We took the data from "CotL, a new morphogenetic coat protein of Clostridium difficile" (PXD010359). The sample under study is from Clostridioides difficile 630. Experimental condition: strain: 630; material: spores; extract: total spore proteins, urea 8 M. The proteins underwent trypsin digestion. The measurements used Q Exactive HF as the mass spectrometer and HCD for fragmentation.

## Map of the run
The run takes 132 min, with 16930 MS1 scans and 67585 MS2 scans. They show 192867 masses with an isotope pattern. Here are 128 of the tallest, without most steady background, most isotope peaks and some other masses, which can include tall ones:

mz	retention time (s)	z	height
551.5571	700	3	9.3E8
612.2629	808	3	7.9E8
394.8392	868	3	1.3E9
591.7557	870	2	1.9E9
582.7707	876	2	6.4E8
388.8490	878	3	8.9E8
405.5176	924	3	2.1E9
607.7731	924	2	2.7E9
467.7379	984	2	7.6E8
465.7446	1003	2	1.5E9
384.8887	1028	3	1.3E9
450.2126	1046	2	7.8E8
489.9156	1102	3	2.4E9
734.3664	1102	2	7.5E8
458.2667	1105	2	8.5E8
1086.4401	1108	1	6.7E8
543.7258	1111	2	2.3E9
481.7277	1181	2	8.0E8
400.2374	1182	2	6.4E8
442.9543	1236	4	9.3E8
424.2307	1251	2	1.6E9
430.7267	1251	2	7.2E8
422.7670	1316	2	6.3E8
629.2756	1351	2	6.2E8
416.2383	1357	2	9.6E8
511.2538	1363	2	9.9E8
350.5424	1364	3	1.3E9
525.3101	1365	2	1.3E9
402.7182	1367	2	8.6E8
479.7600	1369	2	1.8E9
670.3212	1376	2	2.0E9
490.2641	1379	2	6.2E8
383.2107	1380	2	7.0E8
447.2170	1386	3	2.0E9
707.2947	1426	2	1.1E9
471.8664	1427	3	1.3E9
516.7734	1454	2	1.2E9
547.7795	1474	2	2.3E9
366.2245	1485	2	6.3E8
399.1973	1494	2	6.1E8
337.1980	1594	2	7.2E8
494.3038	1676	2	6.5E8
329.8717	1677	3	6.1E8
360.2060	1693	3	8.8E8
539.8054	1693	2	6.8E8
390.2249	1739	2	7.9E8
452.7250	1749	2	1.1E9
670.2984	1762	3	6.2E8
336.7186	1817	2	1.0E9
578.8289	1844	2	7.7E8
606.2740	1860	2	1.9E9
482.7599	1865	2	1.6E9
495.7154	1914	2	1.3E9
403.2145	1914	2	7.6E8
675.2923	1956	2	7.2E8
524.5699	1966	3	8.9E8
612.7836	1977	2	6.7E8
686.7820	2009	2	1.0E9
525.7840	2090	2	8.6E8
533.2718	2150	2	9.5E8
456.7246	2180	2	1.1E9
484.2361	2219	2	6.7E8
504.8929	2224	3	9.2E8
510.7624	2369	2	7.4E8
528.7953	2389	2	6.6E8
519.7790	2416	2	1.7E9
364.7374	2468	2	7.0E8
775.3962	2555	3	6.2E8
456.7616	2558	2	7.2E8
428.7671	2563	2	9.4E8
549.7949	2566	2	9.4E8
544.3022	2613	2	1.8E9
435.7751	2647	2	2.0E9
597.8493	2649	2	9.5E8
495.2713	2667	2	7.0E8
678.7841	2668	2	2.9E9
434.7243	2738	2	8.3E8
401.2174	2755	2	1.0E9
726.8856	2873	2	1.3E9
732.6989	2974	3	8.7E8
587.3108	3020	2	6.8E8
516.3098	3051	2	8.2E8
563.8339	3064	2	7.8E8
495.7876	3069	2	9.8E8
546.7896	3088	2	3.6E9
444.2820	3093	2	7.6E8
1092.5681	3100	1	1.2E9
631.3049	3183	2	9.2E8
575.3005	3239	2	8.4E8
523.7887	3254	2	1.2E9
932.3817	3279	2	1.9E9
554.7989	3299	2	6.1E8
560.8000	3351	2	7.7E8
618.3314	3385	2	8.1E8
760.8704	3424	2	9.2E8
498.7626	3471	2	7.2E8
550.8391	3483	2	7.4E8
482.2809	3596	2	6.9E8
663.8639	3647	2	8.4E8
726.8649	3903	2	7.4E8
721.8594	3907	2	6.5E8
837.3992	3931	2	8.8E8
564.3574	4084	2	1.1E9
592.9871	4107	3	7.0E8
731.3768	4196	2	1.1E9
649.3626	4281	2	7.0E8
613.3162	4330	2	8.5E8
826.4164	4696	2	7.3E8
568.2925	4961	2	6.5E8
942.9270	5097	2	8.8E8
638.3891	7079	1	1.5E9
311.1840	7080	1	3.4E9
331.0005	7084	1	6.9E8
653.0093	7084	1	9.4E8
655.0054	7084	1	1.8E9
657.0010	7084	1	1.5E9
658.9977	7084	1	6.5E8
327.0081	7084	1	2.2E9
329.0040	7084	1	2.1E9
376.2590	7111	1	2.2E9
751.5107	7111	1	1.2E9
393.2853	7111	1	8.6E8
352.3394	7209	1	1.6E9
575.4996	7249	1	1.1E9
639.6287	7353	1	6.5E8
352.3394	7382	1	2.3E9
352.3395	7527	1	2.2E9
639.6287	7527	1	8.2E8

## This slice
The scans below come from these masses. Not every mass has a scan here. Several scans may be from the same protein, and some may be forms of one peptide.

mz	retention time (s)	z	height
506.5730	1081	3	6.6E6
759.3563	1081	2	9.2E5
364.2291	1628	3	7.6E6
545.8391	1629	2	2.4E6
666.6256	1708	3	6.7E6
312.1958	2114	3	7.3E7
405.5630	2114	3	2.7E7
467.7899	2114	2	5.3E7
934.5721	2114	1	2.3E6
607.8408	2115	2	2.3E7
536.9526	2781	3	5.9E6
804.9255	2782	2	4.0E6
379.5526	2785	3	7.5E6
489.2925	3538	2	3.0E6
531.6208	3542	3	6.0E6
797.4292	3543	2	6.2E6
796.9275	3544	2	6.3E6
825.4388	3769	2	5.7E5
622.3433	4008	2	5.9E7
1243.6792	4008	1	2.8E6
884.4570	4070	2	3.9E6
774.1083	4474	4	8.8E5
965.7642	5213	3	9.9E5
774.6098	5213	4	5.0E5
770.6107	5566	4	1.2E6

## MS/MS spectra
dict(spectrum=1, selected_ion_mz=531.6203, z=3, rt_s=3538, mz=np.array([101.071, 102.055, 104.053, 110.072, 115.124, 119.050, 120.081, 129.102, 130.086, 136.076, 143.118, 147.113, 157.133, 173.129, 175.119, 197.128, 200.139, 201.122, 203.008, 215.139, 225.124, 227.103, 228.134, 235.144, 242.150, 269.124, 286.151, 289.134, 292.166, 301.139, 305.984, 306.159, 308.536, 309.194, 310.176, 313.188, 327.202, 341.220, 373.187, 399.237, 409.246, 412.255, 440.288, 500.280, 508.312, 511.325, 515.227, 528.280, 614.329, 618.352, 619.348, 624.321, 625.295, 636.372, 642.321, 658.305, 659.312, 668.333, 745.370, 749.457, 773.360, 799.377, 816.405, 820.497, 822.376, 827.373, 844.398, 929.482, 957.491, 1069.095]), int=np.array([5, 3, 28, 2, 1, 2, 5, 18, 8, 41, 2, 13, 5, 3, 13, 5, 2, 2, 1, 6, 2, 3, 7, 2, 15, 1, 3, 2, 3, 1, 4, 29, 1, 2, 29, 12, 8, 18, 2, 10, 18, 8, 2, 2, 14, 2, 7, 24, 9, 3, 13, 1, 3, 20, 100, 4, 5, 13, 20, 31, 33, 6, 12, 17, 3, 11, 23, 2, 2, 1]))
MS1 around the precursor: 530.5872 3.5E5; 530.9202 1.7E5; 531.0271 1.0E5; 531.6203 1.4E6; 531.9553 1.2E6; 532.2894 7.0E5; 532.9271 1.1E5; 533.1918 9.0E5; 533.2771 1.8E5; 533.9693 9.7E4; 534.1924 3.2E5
Explained peaks:
- 101.07: immonium Q
- 102.06: immonium E
- 104.05: immonium M
- 129.10: y1-H2O
- 130.09: y1-NH3
- 136.08: immonium Y
- 147.11: y1
- 200.14: QV-CO internal
- 228.13: QV internal
- 242.15: IQ internal
- 269.12: b2-NH3
- 286.15: b2
- 292.17: y2-H2O
- 310.18: y2
- 313.19: AIQ internal
- 327.20: QVV internal
- 341.22: IQV internal
- 399.24: b3
- 409.25: y3
- 412.26: AIQV internal
- 440.29: IQVV internal
- 500.28: a4
- 508.31: y4
- 528.28: b4
- 614.33: a5
- 619.35: y5-NH3
- 625.30: b5-NH3
- 636.37: y5
- 642.32: b5
- 745.37: a6
- 749.46: y6
- 773.36: b6
- 816.41: a7
- 820.50: y7
- 827.37: b7-NH3
- 844.40: b7
- 957.49: b8
Peptide call: RELENMAIQVVYK (prob. 99%)
Protein: endopeptidase La (CD630_05640, Q189A7)

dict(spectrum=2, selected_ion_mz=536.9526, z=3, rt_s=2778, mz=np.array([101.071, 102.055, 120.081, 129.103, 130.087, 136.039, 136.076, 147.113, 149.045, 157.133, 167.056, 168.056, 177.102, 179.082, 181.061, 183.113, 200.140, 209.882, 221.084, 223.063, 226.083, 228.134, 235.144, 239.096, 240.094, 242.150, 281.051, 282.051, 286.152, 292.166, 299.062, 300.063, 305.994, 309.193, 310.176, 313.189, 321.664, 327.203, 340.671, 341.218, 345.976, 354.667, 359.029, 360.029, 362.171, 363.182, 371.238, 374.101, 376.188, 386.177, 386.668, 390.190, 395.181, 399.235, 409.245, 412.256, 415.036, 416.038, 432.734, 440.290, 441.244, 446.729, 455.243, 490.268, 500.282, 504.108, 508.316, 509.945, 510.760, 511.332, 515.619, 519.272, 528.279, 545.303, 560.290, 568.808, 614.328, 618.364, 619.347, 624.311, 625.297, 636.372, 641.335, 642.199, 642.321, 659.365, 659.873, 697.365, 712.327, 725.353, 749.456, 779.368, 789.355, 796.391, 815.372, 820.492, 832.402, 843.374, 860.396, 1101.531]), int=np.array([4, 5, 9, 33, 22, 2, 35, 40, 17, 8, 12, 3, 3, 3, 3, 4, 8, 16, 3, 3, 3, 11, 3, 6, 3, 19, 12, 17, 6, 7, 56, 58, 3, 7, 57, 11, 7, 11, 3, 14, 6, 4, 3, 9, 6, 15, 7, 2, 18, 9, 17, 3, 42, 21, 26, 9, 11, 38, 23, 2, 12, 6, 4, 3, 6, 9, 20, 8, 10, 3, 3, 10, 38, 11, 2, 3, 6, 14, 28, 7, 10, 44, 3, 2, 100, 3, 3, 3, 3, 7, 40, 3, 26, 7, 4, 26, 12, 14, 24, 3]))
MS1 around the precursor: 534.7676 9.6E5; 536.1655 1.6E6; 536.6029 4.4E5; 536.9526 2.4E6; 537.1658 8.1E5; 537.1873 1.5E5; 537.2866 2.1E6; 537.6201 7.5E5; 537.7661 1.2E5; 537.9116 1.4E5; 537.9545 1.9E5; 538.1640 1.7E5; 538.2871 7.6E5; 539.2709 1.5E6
Relative to scan 1, the neutral mass is about 16.00 Da heavier. The peaks in common include scan 1's b5, y1, y2, y3, y4, y5, y6 and y7. Moved by the same mass: scan 1's b6 to 789.36, b7 to 860.40.
Explained peaks:
- 101.07: immonium Q
- 102.06: immonium E
- 129.10: y1-H2O
- 130.09: y1-NH3
- 136.08: immonium Y
- 147.11: y1
- 200.14: QV-CO internal
- 228.13: QV internal
- 242.15: IQ internal
- 286.15: b2
- 292.17: y2-H2O
- 310.18: y2
- 313.19: AIQ internal
- 321.66: b5^2
- 327.20: QVV internal
- 341.22: IQV internal
- 371.24: a3
- 386.18: b6-H2O^2
- 386.67: b6-NH3^2
- 395.18: b6^2
- 399.24: b3
- 409.25: y3
- 412.26: AIQV internal
- 440.29: IQVV internal
- 490.27: QVVY internal
- 500.28: a4
- 508.32: y4
- 515.62: p-CH4SO^3
- 528.28: b4
- 614.33: a5
- 619.35: y5-NH3
- 624.31: b5-H2O
- 625.30: b5-NH3
- 636.37: y5
- 641.34: b11-H2O^2
- 642.32: b5
- 725.35: b6-CH4SO
- 749.46: y6
- 789.36: b6
- 796.39: b7-CH4SO
- 820.49: y7
- 832.40: a7
- 843.37: b7-NH3
- 860.40: b7
- 1101.53: b9
Peptide call: RELENM[Oxidation]AIQVVYK (prob. 99%)
Protein: endopeptidase La (CD630_05640, Q189A7)

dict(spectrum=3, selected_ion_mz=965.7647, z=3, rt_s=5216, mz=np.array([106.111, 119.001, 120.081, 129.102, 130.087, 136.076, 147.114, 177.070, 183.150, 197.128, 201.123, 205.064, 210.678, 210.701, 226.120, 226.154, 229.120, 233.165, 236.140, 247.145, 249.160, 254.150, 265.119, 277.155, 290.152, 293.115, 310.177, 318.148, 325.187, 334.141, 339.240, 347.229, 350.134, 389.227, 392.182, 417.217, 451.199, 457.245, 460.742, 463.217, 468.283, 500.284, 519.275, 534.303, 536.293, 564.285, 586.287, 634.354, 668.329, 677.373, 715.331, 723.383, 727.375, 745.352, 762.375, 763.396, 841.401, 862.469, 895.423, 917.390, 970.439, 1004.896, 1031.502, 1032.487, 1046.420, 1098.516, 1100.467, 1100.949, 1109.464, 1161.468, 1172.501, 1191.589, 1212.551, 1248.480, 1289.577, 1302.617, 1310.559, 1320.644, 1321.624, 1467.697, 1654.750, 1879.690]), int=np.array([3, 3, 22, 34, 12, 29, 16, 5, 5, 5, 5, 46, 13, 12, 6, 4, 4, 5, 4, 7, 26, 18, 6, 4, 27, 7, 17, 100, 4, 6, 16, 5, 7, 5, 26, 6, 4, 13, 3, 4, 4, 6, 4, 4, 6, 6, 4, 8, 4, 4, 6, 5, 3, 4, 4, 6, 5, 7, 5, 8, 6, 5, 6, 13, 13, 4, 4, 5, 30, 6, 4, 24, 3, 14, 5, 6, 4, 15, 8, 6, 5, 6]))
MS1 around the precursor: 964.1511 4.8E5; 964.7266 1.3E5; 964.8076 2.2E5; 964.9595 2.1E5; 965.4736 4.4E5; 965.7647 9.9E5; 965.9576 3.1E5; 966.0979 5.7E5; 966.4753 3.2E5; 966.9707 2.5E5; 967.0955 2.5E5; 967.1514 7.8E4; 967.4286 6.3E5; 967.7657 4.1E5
Explained peaks:
- 120.08: immonium F
- 129.10: y1-H2O
- 130.09: y1-NH3
- 136.08: immonium Y
- 147.11: y1
- 177.07: a2
- 205.06: b2
- 247.15: VF internal
- 254.15: b3-CH4SO
- 290.15: a3
- 310.18: y2
- 318.15: b3
- 339.24: PLK internal
- 417.22: b4
- 457.25: y3
- 468.28: PLKE internal
- 500.28: b5-CH4SO
- 536.29: a5
- 564.29: b5
- 586.29: y4
- 677.37: b6
- 715.33: y5
- 917.39: y7
- 1100.47: y18-H2O^2
- 1100.95: y18-NH3^2
- 1109.46: y18^2
- 1161.47: y9
- 1879.69: y15
Peptide call: M[Oxidation]GIVFIPLKEEEDESDESDEEFYK picked at isotope +1 (prob. 99%)
Protein: endopeptidase La (CD630_05640, Q189A7)

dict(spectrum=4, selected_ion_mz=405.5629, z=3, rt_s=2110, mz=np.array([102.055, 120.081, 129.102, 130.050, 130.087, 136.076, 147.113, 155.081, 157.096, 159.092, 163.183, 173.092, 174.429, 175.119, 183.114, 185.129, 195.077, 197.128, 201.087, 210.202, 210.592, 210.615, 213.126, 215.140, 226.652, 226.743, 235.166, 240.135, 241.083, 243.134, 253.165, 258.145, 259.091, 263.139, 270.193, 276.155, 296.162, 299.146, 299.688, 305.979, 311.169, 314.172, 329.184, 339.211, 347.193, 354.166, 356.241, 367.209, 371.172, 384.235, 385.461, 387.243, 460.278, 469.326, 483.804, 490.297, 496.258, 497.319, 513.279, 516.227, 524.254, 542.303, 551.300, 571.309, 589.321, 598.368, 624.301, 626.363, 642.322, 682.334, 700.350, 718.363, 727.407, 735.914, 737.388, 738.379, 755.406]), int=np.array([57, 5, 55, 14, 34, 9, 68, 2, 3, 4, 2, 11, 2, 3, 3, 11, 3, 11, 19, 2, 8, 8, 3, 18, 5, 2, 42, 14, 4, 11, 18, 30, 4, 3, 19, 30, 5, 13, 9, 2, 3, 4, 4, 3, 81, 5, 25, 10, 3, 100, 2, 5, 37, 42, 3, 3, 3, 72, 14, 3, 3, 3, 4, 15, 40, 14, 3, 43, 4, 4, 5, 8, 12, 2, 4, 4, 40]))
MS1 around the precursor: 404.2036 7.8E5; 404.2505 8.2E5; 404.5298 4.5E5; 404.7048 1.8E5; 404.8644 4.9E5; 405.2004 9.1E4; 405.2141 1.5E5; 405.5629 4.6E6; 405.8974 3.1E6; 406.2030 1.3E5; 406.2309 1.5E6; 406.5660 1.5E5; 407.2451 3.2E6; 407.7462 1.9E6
Explained peaks:
- 102.06: immonium E
- 129.10: y1-H2O
- 130.09: y1-NH3
- 147.11: y1
- 173.09: AE-CO internal
- 185.13: IA internal
- 201.09: AE internal
- 215.14: LE-CO internal
- 241.08: EE-H2O internal
- 243.13: LE internal
- 253.17: b2-NH3
- 258.15: y2-H2O
- 259.09: EE internal
- 270.19: b2
- 276.16: y2
- 296.16: EIA-H2O internal
- 314.17: EIA internal
- 329.18: y3-H2O
- 347.19: y3
- 356.24: a3
- 367.21: b3-NH3
- 384.24: b3
- 460.28: y4
- 469.33: a4
- 497.32: b4
- 513.28: RNLE internal
- 551.30: y9^2
- 571.31: y5-H2O
- 589.32: y5
- 598.37: a5
- 626.36: b5
- 700.35: y6-H2O
- 718.36: y6
- 727.41: a6
- 737.39: b6-H2O
- 738.38: b6-NH3
- 755.41: b6
Peptide call: IRNLEEIAEK (prob. 99%)
Protein: endopeptidase La (CD630_05640, Q189A7)

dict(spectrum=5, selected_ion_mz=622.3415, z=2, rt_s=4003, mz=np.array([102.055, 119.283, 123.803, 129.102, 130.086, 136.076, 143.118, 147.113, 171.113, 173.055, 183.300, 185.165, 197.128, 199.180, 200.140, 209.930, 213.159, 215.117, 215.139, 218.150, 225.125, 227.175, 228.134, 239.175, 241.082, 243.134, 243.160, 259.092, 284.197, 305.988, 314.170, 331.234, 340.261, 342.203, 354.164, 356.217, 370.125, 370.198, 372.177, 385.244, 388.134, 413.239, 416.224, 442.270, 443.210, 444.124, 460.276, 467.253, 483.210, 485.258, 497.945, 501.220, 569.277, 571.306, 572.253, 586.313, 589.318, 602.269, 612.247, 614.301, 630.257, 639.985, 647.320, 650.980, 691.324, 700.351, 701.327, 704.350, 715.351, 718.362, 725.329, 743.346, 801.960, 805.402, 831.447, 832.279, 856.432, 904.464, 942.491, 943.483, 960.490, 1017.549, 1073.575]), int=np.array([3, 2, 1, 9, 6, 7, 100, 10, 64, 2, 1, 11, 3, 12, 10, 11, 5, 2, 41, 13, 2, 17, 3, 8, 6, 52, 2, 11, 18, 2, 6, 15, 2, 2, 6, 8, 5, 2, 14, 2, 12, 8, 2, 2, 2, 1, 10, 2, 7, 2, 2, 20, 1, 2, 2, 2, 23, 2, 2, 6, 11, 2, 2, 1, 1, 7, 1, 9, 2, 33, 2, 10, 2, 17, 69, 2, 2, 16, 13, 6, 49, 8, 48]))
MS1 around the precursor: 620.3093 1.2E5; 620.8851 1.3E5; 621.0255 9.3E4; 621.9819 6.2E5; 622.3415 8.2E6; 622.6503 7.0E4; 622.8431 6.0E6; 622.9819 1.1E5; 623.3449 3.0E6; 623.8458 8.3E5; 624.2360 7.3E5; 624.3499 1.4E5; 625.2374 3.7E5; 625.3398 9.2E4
Explained peaks:
- 102.06: immonium E
- 129.10: y1-H2O
- 130.09: y1-NH3
- 143.12: a2
- 147.11: y1
- 171.11: b2
- 185.17: VL-CO internal
- 200.14: y2-H2O
- 213.16: VL internal
- 215.14: LE-CO internal
- 218.15: y2
- 225.13: LE-H2O internal
- 241.08: EE-H2O internal
- 243.13: LE internal
- 259.09: EE internal
- 284.20: b3
- 314.17: EIA internal
- 331.23: y3
- 342.20: VLE internal
- 354.16: ELE-H2O internal
- 356.22: LEL internal
- 370.13: EEE-H2O internal
- 372.18: ELE internal
- 385.24: a4
- 388.13: EEE internal
- 413.24: b4
- 416.22: y7^2
- 442.27: y4-H2O
- 460.28: y4
- 485.26: LELE internal
- 501.22: ELEE internal
- 571.31: y5-H2O
- 589.32: y5
- 700.35: y6-H2O
- 718.36: y6
- 831.45: y7
- 960.49: y8
- 1073.58: y9
Peptide call: AVLELEEEIAK (prob. 99%)
Protein: endopeptidase La (CD630_05640, Q189A7)
Probably co-isolated: LLIVTGC[Carbamidomethyl]LAQR (2+, m/z 622.36): b2 227.18, b3 340.26, y6 704.35, y7 805.40, y8 904.46, y9 1017.55

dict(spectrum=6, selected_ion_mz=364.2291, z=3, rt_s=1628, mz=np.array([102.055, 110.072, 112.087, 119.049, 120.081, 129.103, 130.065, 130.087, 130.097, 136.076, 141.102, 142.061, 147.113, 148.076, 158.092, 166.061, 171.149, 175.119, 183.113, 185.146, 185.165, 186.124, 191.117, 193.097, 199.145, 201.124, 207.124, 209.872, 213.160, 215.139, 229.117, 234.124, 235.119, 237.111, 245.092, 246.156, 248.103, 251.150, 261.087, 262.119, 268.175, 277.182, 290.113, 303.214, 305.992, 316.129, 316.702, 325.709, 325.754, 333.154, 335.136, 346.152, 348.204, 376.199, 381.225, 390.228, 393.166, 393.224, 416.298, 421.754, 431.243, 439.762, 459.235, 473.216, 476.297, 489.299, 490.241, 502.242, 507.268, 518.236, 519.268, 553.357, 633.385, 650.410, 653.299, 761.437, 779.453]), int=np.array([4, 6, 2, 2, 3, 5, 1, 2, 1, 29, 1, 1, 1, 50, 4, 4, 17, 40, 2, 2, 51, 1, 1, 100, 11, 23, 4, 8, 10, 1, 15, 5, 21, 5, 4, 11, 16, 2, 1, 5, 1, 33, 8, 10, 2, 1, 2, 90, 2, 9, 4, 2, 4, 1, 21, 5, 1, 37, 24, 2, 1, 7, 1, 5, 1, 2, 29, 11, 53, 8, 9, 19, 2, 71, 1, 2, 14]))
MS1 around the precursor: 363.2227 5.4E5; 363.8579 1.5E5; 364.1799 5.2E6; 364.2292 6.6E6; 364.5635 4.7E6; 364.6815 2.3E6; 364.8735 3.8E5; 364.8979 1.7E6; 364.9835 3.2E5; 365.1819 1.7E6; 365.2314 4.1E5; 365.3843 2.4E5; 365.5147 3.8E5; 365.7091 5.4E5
Explained peaks:
- 102.06: immonium E
- 110.07: immonium H
- 112.09: immonium R-NH3
- 158.09: y1-NH3
- 171.15: VV-CO internal
- 175.12: y1
- 185.17: a2
- 199.15: VV internal
- 201.12: VE-CO internal
- 207.12: PH-CO internal
- 213.16: b2
- 229.12: VE internal
- 235.12: PH internal
- 251.15: HI internal
- 277.18: y4^2
- 303.21: y2
- 325.71: y5^2
- 348.20: PHI internal
- 381.23: y6-H2O^2
- 390.23: y6^2
- 416.30: y3
- 439.76: y7^2
- 476.30: PHIK internal
- 489.30: y8^2
- 553.36: y4
- 633.39: y5-NH3
- 650.41: y5
- 761.44: y6-H2O
- 779.45: y6
Peptide call: LVVEPHIKR (prob. 99%)
Protein: endopeptidase La (CD630_05640, Q189A7)

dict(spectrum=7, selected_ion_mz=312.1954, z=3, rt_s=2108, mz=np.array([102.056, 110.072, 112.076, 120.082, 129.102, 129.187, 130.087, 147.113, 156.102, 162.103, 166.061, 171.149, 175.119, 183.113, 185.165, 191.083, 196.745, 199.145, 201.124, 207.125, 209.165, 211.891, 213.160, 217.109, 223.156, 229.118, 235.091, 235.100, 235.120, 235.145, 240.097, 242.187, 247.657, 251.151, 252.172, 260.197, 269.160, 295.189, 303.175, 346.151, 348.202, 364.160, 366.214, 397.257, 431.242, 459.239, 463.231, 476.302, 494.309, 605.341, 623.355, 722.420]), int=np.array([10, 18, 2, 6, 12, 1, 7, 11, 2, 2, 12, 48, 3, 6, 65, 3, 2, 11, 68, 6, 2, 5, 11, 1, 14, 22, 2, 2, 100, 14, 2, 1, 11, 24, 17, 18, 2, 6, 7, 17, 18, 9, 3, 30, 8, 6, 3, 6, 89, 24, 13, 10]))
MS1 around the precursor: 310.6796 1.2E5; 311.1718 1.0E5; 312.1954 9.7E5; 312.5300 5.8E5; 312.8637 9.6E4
Relative to scan 6, the neutral mass is about 156.10 Da lighter. The peaks in common include that scan's b2. Shifted by that mass, divided by the ion's charge: scan 6's y2 to 147.11 (y1 here), y3 to 260.20 (y2 here), y4 to 397.26 (y3 here), y5 to 494.31 (y4 here), y5^2 to 247.66 (y4^2 here).
Explained peaks:
- 102.06: immonium E
- 110.07: immonium H
- 129.10: y1-H2O
- 130.09: y1-NH3
- 147.11: y1
- 185.17: a2
- 213.16: b2
- 242.19: y2-H2O
- 247.66: y4^2
- 260.20: y2
- 303.18: y5-H2O^2
- 346.15: EPH-H2O internal
- 348.20: PHI internal
- 364.16: EPH internal
- 397.26: y3
- 463.23: VEPH internal
- 476.30: y4-H2O
- 494.31: y4
- 605.34: y5-H2O
- 623.36: y5
- 722.42: y6
Peptide call: LVVEPHIK (prob. 99%)
Protein: endopeptidase La (CD630_05640, Q189A7)

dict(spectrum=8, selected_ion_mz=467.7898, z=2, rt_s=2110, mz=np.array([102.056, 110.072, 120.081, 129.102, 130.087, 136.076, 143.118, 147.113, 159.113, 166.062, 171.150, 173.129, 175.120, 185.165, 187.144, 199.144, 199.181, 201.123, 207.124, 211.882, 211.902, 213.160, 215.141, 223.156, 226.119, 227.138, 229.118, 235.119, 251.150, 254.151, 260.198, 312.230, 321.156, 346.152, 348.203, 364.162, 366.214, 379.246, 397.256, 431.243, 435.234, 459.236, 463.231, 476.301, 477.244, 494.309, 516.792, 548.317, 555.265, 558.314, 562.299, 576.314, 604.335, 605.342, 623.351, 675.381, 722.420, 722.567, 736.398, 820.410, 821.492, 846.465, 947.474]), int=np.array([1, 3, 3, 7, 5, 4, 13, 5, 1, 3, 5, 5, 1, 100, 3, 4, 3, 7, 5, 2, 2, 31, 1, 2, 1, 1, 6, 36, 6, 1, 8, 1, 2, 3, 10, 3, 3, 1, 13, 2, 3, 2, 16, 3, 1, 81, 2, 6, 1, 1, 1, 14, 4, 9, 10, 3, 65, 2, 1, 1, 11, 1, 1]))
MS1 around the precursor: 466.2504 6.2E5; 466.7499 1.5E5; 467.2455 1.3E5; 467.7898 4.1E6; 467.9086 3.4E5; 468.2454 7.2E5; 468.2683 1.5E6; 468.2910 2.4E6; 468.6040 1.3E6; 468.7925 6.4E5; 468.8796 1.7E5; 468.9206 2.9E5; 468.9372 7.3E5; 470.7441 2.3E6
Same neutral mass as scan 7, at another charge and at about the same time. Recurring here: scan 7's b2, y1, y2, y3, y4, y5 and y6.
Explained peaks:
- 102.06: immonium E
- 110.07: immonium H
- 129.10: y1-H2O
- 130.09: y1-NH3
- 147.11: y1
- 171.15: VV-CO internal
- 185.17: a2
- 199.14: VV internal
- 201.12: VE-CO internal
- 207.12: PH-CO internal
- 213.16: b2
- 223.16: HI-CO internal
- 229.12: VE internal
- 235.12: PH internal
- 251.15: HI internal
- 260.20: y2
- 312.23: b3
- 346.15: EPH-H2O internal
- 348.20: PHI internal
- 364.16: EPH internal
- 379.25: y3-H2O
- 397.26: y3
- 463.23: VEPH internal
- 476.30: y4-H2O
- 477.24: EPHI internal
- 494.31: y4
- 605.34: y5-H2O
- 623.35: y5
- 675.38: b6
- 722.42: y6
- 821.49: y7
Peptide call: LVVEPHIK (prob. 99%)
Protein: endopeptidase La (CD630_05640, Q189A7)

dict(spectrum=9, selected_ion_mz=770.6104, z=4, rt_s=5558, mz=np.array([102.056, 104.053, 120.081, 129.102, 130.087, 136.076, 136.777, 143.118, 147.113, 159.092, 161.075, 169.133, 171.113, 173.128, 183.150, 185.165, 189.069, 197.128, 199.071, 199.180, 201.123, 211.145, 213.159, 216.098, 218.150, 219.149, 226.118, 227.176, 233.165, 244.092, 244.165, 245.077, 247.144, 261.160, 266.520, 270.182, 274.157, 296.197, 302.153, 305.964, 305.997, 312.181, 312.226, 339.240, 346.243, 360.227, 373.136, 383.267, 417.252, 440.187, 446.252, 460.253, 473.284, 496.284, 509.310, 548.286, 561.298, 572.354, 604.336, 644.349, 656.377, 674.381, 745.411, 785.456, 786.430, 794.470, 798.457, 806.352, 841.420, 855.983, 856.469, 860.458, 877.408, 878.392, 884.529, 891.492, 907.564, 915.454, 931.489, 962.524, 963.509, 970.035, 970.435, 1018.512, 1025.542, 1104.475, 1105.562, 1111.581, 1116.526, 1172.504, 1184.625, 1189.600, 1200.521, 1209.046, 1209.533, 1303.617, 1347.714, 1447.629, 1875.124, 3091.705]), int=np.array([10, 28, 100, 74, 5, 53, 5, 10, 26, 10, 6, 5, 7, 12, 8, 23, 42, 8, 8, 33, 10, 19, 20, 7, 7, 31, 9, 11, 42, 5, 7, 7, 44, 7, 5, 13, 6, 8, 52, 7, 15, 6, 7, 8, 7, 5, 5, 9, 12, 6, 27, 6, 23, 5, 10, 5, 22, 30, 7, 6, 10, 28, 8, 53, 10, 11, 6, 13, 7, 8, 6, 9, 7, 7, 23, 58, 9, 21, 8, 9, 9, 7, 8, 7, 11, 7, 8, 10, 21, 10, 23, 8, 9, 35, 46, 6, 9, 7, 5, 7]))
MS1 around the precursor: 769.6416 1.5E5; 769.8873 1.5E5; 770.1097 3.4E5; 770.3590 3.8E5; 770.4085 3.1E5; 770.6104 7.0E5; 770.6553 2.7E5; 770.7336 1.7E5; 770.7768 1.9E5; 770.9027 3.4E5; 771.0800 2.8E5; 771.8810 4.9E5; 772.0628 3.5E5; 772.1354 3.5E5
Explained peaks:
- 102.06: immonium E
- 104.05: immonium M
- 120.08: immonium F
- 129.10: y1-H2O
- 130.09: y1-NH3
- 136.08: immonium Y
- 147.11: y1
- 161.08: a2
- 189.07: b2
- 201.12: y2-NH3
- 218.15: y2
- 270.18: GIV internal
- 274.16: a3
- 302.15: b3
- 339.24: PLK internal
- 346.24: y3
- 360.23: IVF internal
- 417.25: GIVF internal
- 509.31: y4
- 548.29: b5
- 656.38: y5
- 806.35: y20^3
- 1116.53: y9
- 1200.52: y20-NH3^2
- 1209.05: y20^2
- 1447.63: y12
Peptide call: MGIVFIPLKEEEDESDESDEEFYKAK picked at isotope +2 (prob. 90%)
Protein: endopeptidase La (CD630_05640, Q189A7)

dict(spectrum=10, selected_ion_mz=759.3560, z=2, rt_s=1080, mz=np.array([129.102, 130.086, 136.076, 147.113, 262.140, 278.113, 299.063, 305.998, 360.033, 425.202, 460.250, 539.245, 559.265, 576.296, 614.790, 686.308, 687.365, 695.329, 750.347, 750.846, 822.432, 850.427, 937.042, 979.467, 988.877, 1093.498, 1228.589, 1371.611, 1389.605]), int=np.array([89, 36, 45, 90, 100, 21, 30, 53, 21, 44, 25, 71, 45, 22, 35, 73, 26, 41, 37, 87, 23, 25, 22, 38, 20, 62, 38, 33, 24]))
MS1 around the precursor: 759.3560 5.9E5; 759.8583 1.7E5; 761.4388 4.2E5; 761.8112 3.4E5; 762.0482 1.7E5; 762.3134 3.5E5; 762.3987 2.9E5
Explained peaks:
- 129.10: y1-H2O
- 130.09: y1-NH3
- 136.08: immonium Y
- 147.11: y1
- 262.14: y2
- 278.11: NY internal
- 425.20: y3
- 539.25: y4
- 559.27: b4
- 686.31: b10^2
- 687.37: b5
- 750.35: p-H2O^2
- 750.85: p-NH3^2
- 822.43: a6
- 850.43: b6
- 979.47: b7
- 1093.50: b8
- 1371.61: b10
Peptide call: RLC[Carbamidomethyl]EKYENYDK (prob. 99%)
Protein: endopeptidase La (CD630_05640, Q189A7)

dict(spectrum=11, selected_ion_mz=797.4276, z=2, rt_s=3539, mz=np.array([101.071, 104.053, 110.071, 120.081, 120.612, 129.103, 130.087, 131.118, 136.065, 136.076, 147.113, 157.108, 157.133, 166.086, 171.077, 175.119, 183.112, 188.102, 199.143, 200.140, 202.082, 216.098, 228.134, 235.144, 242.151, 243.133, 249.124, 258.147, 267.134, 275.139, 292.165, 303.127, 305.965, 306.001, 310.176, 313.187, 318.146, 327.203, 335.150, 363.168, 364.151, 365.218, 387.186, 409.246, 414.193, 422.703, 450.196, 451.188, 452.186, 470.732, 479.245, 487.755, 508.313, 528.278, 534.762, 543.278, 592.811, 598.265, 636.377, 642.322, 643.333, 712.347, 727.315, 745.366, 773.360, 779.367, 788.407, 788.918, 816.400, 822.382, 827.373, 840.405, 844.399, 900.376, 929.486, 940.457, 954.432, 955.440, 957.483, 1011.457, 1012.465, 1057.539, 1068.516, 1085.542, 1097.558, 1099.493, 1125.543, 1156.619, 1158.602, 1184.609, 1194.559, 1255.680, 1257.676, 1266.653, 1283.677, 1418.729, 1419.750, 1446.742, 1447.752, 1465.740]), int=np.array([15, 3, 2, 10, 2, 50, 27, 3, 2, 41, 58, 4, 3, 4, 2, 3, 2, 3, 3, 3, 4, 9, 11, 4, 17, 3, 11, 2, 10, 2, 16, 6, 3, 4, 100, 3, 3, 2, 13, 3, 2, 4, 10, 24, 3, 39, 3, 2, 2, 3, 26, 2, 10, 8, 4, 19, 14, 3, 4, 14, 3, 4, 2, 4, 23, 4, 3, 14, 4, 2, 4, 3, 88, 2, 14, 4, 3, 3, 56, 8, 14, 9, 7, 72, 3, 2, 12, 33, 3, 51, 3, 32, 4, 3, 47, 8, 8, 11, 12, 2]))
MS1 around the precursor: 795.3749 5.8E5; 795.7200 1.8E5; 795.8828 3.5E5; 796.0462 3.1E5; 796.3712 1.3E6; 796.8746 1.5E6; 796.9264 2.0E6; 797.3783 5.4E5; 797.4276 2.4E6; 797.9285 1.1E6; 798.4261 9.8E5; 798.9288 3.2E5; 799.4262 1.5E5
Explained peaks:
- 101.07: immonium Q
- 104.05: immonium M
- 129.10: y1-H2O
- 130.09: y1-NH3
- 136.08: immonium Y
- 147.11: y1
- 199.14: VV internal
- 200.14: QV-CO internal
- 228.13: QV internal
- 242.15: IQ internal
- 243.13: EL internal
- 292.17: y2-H2O
- 310.18: y2
- 313.19: AIQ internal
- 327.20: QVV internal
- 387.19: b6^2
- 409.25: y3
- 414.19: b7-NH3^2
- 422.70: b7^2
- 470.73: b8-NH3^2
- 479.25: b8^2
- 508.31: y4
- 528.28: b4
- 534.76: b9-NH3^2
- 543.28: b9^2
- 592.81: b10^2
- 636.38: y5
- 642.32: b5
- 745.37: a6
- 773.36: b6
- 788.41: p-NH3^2
- 816.40: a7
- 827.37: b7-NH3
- 844.40: b7
- 929.49: a8
- 940.46: b8-NH3
- 957.48: b8
- 1068.52: b9-NH3
- 1085.54: b9
- 1156.62: a10
- 1184.61: b10
- 1255.68: a11
- 1266.65: b11-NH3
- 1283.68: b11
- 1418.73: y12-H2O
- 1446.74: b12
- 1447.75: b12 iso1
Peptide call: RELENMAIQVVYK picked at isotope +1 (prob. 99%)
Protein: endopeptidase La (CD630_05640, Q189A7)

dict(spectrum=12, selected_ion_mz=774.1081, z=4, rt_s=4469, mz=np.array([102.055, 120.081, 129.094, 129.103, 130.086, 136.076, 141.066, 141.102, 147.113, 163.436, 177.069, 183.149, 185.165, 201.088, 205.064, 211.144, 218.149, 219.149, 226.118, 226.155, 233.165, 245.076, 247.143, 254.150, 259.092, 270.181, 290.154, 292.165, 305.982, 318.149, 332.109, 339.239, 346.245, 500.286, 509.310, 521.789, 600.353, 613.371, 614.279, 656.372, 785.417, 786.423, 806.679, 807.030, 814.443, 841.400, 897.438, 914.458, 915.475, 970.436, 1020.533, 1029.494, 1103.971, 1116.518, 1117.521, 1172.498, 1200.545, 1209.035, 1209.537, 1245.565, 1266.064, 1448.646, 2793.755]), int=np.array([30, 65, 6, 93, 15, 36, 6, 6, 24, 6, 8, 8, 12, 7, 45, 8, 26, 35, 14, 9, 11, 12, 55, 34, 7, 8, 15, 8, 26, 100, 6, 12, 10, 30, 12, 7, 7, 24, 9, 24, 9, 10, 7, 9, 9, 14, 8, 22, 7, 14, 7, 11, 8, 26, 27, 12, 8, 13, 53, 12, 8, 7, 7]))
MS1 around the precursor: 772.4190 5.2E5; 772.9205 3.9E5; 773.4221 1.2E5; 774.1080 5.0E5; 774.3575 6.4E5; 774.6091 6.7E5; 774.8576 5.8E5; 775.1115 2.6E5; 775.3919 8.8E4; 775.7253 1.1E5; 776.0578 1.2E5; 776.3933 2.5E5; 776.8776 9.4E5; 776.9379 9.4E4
Explained peaks:
- 102.06: immonium E
- 120.08: immonium F
- 129.10: y1-H2O
- 130.09: y1-NH3
- 136.08: immonium Y
- 141.07: b2-CH4SO
- 147.11: y1
- 177.07: a2
- 183.15: IP-CO internal
- 205.06: b2
- 211.14: IP internal
- 218.15: y2
- 219.15: VF-CO internal
- 245.08: ED internal
- 247.14: VF internal
- 254.15: b3-CH4SO
- 259.09: EE internal
- 270.18: GIV internal
- 290.15: a3
- 292.17: YK internal
- 318.15: b3
- 332.11: DES internal
- 339.24: PLK internal
- 346.25: y3
- 500.29: b5-CH4SO
- 509.31: y4
- 613.37: b6-CH4SO
- 614.28: y10-H2O^2
- 656.37: y5
- 785.42: y6
- 897.44: y7-NH3
- 914.46: y7
- 1029.49: y8
- 1103.97: y18^2
- 1116.52: y9
- 1117.52: y9 iso1
- 1209.04: y20^2
- 1245.57: y10
Peptide call: M[Oxidation]GIVFIPLKEEEDESDESDEEFYKAK (prob. 99%)
Protein: endopeptidase La (CD630_05640, Q189A7)

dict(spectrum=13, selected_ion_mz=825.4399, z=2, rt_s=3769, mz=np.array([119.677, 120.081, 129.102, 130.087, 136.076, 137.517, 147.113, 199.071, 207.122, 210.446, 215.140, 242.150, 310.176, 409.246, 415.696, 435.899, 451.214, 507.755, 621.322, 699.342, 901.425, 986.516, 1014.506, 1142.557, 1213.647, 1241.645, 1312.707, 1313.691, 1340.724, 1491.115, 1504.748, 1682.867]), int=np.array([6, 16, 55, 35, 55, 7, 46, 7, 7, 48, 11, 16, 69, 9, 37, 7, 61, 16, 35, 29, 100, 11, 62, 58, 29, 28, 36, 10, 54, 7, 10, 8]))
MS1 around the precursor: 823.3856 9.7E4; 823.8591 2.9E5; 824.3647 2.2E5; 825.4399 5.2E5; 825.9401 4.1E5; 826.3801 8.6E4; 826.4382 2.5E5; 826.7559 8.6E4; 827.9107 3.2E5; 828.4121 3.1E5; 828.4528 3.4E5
Explained peaks:
- 129.10: y1-H2O
- 130.09: y1-NH3
- 136.08: immonium Y
- 147.11: y1
- 242.15: IQ internal
- 310.18: y2
- 409.25: y3
- 415.70: b6^2
- 451.21: b7^2
- 507.76: b8^2
- 621.32: b10^2
- 699.34: b5
- 901.43: b7
- 986.52: a8
- 1014.51: b8
- 1142.56: b9
- 1213.65: a10
- 1241.65: b10
Peptide call: RELE[Carbamidomethyl]NMAIQVVYK (prob. 20%); or RE[Carbamidomethyl]LENMAIQVVYK (prob. 20%); or [Carbamidomethyl]-RELENMAIQVVYK (prob. 15%); or another sequence or form (prob. 45%)
The site of the modification is ambiguous.
Protein: endopeptidase La (CD630_05640, Q189A7), if the peptide is right

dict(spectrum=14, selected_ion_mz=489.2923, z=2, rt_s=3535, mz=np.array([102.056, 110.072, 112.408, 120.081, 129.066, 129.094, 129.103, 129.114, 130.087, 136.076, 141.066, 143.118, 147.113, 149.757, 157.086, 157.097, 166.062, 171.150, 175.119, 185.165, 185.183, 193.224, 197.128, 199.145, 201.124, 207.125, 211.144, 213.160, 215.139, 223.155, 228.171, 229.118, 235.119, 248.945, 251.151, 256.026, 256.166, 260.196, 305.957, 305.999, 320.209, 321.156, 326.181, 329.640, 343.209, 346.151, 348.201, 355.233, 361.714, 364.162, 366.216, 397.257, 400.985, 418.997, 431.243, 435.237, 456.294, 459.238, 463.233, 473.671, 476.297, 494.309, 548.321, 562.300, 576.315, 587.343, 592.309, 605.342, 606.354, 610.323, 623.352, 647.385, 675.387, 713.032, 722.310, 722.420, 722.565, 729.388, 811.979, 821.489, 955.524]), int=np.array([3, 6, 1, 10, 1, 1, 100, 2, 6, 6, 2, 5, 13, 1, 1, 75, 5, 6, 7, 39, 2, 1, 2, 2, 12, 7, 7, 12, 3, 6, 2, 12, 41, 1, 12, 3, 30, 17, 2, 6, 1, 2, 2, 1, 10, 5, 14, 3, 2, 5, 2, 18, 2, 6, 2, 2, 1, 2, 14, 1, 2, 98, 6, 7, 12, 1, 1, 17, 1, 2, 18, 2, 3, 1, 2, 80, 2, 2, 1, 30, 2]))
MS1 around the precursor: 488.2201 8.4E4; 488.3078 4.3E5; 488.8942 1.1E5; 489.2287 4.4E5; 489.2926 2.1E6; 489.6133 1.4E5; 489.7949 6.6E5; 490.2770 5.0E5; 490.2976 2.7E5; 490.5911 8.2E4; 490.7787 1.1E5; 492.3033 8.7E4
Compared with scan 8, this peptide measures about 43.00 Da heavier. The peaks in common include scan 8's y1, y2, y3, y4, y5, y6 and y7. Shifted by that mass: scan 8's b2 to 256.17, b3 to 355.23.
Explained peaks:
- 102.06: immonium E
- 110.07: immonium H
- 129.10: a1
- 130.09: y1-NH3
- 147.11: y1
- 157.10: b1
- 171.15: VV-CO internal
- 199.15: VV internal
- 201.12: VE-CO internal
- 207.13: PH-CO internal
- 223.16: HI-CO internal
- 228.17: a2
- 229.12: VE internal
- 235.12: PH internal
- 251.15: HI internal
- 256.17: b2
- 260.20: y2
- 346.15: EPH-H2O internal
- 348.20: PHI internal
- 355.23: b3
- 361.71: y6^2
- 364.16: EPH internal
- 397.26: y3
- 463.23: VEPH internal
- 476.30: y4-H2O
- 494.31: y4
- 605.34: y5-H2O
- 623.35: y5
- 722.42: y6
- 821.49: y7
Peptide call: [Carbamyl]-LVVEPHIK (prob. 90%)
Protein: endopeptidase La (CD630_05640, Q189A7)

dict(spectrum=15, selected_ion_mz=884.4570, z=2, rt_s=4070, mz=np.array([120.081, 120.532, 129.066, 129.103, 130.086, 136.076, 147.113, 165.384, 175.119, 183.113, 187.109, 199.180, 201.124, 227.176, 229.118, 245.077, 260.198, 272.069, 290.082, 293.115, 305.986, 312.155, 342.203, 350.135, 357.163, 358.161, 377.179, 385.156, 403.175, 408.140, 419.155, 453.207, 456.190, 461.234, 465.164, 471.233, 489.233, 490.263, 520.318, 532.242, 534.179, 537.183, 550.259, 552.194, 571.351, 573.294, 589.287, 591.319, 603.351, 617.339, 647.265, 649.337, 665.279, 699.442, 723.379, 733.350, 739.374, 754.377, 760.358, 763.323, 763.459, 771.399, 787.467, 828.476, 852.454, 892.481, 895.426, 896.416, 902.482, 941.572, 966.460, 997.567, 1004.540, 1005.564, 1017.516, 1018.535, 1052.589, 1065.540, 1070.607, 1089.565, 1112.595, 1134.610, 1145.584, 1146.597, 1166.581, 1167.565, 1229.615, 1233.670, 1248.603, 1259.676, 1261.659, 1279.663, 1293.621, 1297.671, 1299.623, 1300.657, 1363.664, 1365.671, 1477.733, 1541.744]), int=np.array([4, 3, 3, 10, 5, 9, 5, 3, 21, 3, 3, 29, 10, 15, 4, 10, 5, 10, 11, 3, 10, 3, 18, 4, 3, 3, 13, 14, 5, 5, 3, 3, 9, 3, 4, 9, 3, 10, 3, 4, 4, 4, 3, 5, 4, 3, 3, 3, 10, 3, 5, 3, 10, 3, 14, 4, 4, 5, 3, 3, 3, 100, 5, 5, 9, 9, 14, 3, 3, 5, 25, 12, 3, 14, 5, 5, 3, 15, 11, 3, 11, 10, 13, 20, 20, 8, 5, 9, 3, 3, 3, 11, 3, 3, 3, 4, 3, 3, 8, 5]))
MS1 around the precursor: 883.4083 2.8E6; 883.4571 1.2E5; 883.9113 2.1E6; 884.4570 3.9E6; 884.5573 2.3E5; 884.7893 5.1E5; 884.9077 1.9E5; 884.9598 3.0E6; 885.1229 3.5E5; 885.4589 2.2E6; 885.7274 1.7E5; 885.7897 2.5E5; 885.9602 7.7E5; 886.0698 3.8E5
Explained peaks:
- 129.10: y1-H2O
- 130.09: y1-NH3
- 136.08: immonium Y
- 147.11: y1
- 199.18: a2
- 227.18: b2
- 260.20: y2
- 342.20: b3
- 520.32: y4
- 617.34: y5-H2O
- 649.34: y10^2
- 699.44: y6-CH4SO
- 892.48: y7
- 941.57: y8-CH4SO
- 1005.56: y8
- 1070.61: y9-CH4SO
- 1134.61: y9
- 1233.67: y10-CH4SO
- 1248.60: b10
- 1279.66: y10-H2O
- 1297.67: y10
- 1541.74: y12
Peptide call: LLDEYEIEKDM[Oxidation]LLK (prob. 99%)
Protein: endopeptidase La (CD630_05640, Q189A7)
Probably co-isolated: EC[Carbamidomethyl]LAM[Oxidation]GADDAILLSDR (2+, m/z 883.41): y1 175.12, b2 290.08, y3 377.18, y4 490.26, y5 603.35, y7 787.47, y11 1145.58, y13 1363.66

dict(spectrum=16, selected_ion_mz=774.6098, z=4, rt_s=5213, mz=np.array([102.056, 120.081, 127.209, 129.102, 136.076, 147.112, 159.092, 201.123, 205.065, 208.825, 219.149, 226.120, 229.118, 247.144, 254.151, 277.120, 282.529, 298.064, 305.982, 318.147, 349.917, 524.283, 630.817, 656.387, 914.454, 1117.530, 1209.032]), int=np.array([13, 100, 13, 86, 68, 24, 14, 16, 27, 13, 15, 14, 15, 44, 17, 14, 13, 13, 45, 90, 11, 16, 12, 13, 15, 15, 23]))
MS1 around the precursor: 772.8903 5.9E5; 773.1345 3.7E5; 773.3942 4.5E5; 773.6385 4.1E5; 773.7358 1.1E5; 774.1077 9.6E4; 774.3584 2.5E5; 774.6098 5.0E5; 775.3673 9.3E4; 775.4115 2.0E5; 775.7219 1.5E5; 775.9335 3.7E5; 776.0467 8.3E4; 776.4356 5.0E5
Explained peaks:
- 102.06: immonium E
- 120.08: immonium F
- 129.10: y1-H2O
- 136.08: immonium Y
- 147.11: y1
- 201.12: y2-NH3
- 205.07: b2
- 219.15: VF-CO internal
- 247.14: VF internal
- 254.15: b3-CH4SO
- 277.12: EF internal
- 318.15: b3
- 656.39: y5
- 914.45: y7
- 1209.03: y20^2
Peptide call: M[Oxidation]GIVFIPLKEEEDESDESDEEFYKAK picked at isotope +2 (prob. 60%); or another sequence or form (prob. 40%)
Protein: endopeptidase La (CD630_05640, Q189A7), if the peptide is right

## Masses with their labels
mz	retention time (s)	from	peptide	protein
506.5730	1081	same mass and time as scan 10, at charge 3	RLC[Carbamidomethyl]EKYENYDK	endopeptidase La (Q189A7)
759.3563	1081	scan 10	RLC[Carbamidomethyl]EKYENYDK	endopeptidase La (Q189A7)
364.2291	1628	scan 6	LVVEPHIKR	endopeptidase La (Q189A7)
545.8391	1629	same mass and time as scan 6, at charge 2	LVVEPHIKR	endopeptidase La (Q189A7)
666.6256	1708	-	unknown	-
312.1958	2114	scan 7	LVVEPHIK	endopeptidase La (Q189A7)
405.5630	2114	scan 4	IRNLEEIAEK	endopeptidase La (Q189A7)
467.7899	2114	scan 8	LVVEPHIK	endopeptidase La (Q189A7)
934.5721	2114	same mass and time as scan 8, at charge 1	LVVEPHIK	endopeptidase La (Q189A7)
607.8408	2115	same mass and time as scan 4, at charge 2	IRNLEEIAEK	endopeptidase La (Q189A7)
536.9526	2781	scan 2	RELENM[Oxidation]AIQVVYK	endopeptidase La (Q189A7)
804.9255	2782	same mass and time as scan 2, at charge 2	RELENM[Oxidation]AIQVVYK	endopeptidase La (Q189A7)
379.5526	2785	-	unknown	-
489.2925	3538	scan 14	[Carbamyl]-LVVEPHIK	endopeptidase La (Q189A7)
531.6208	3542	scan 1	RELENMAIQVVYK	endopeptidase La (Q189A7)
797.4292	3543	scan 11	RELENMAIQVVYK picked at isotope +1	endopeptidase La (Q189A7)
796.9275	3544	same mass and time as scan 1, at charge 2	RELENMAIQVVYK	endopeptidase La (Q189A7)
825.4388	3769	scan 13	RELE[Carbamidomethyl]NMAIQVVYK (only a guess)	endopeptidase La (Q189A7), if the peptide is right
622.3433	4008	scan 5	AVLELEEEIAK	endopeptidase La (Q189A7)
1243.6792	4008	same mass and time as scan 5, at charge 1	AVLELEEEIAK	endopeptidase La (Q189A7)
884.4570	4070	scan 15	LLDEYEIEKDM[Oxidation]LLK	endopeptidase La (Q189A7)
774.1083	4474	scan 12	M[Oxidation]GIVFIPLKEEEDESDESDEEFYKAK	endopeptidase La (Q189A7)
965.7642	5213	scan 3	M[Oxidation]GIVFIPLKEEEDESDESDEEFYK picked at isotope +1	endopeptidase La (Q189A7)
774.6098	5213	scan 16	M[Oxidation]GIVFIPLKEEEDESDESDEEFYKAK picked at isotope +2 (uncertain)	endopeptidase La (Q189A7), if the peptide is right
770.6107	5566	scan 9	MGIVFIPLKEEEDESDESDEEFYKAK picked at isotope +2	endopeptidase La (Q189A7)

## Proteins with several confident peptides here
- Scans 1, 2, 3, 4, 5, 6, 7, 8, 9, 10, 11, 12, 14 and 15: 9 peptides of endopeptidase La (CD630_05640, Q189A7). These scans cover residues 125-138 and 156-234 of its 745 residues. Scans 13 and 16 may belong here too.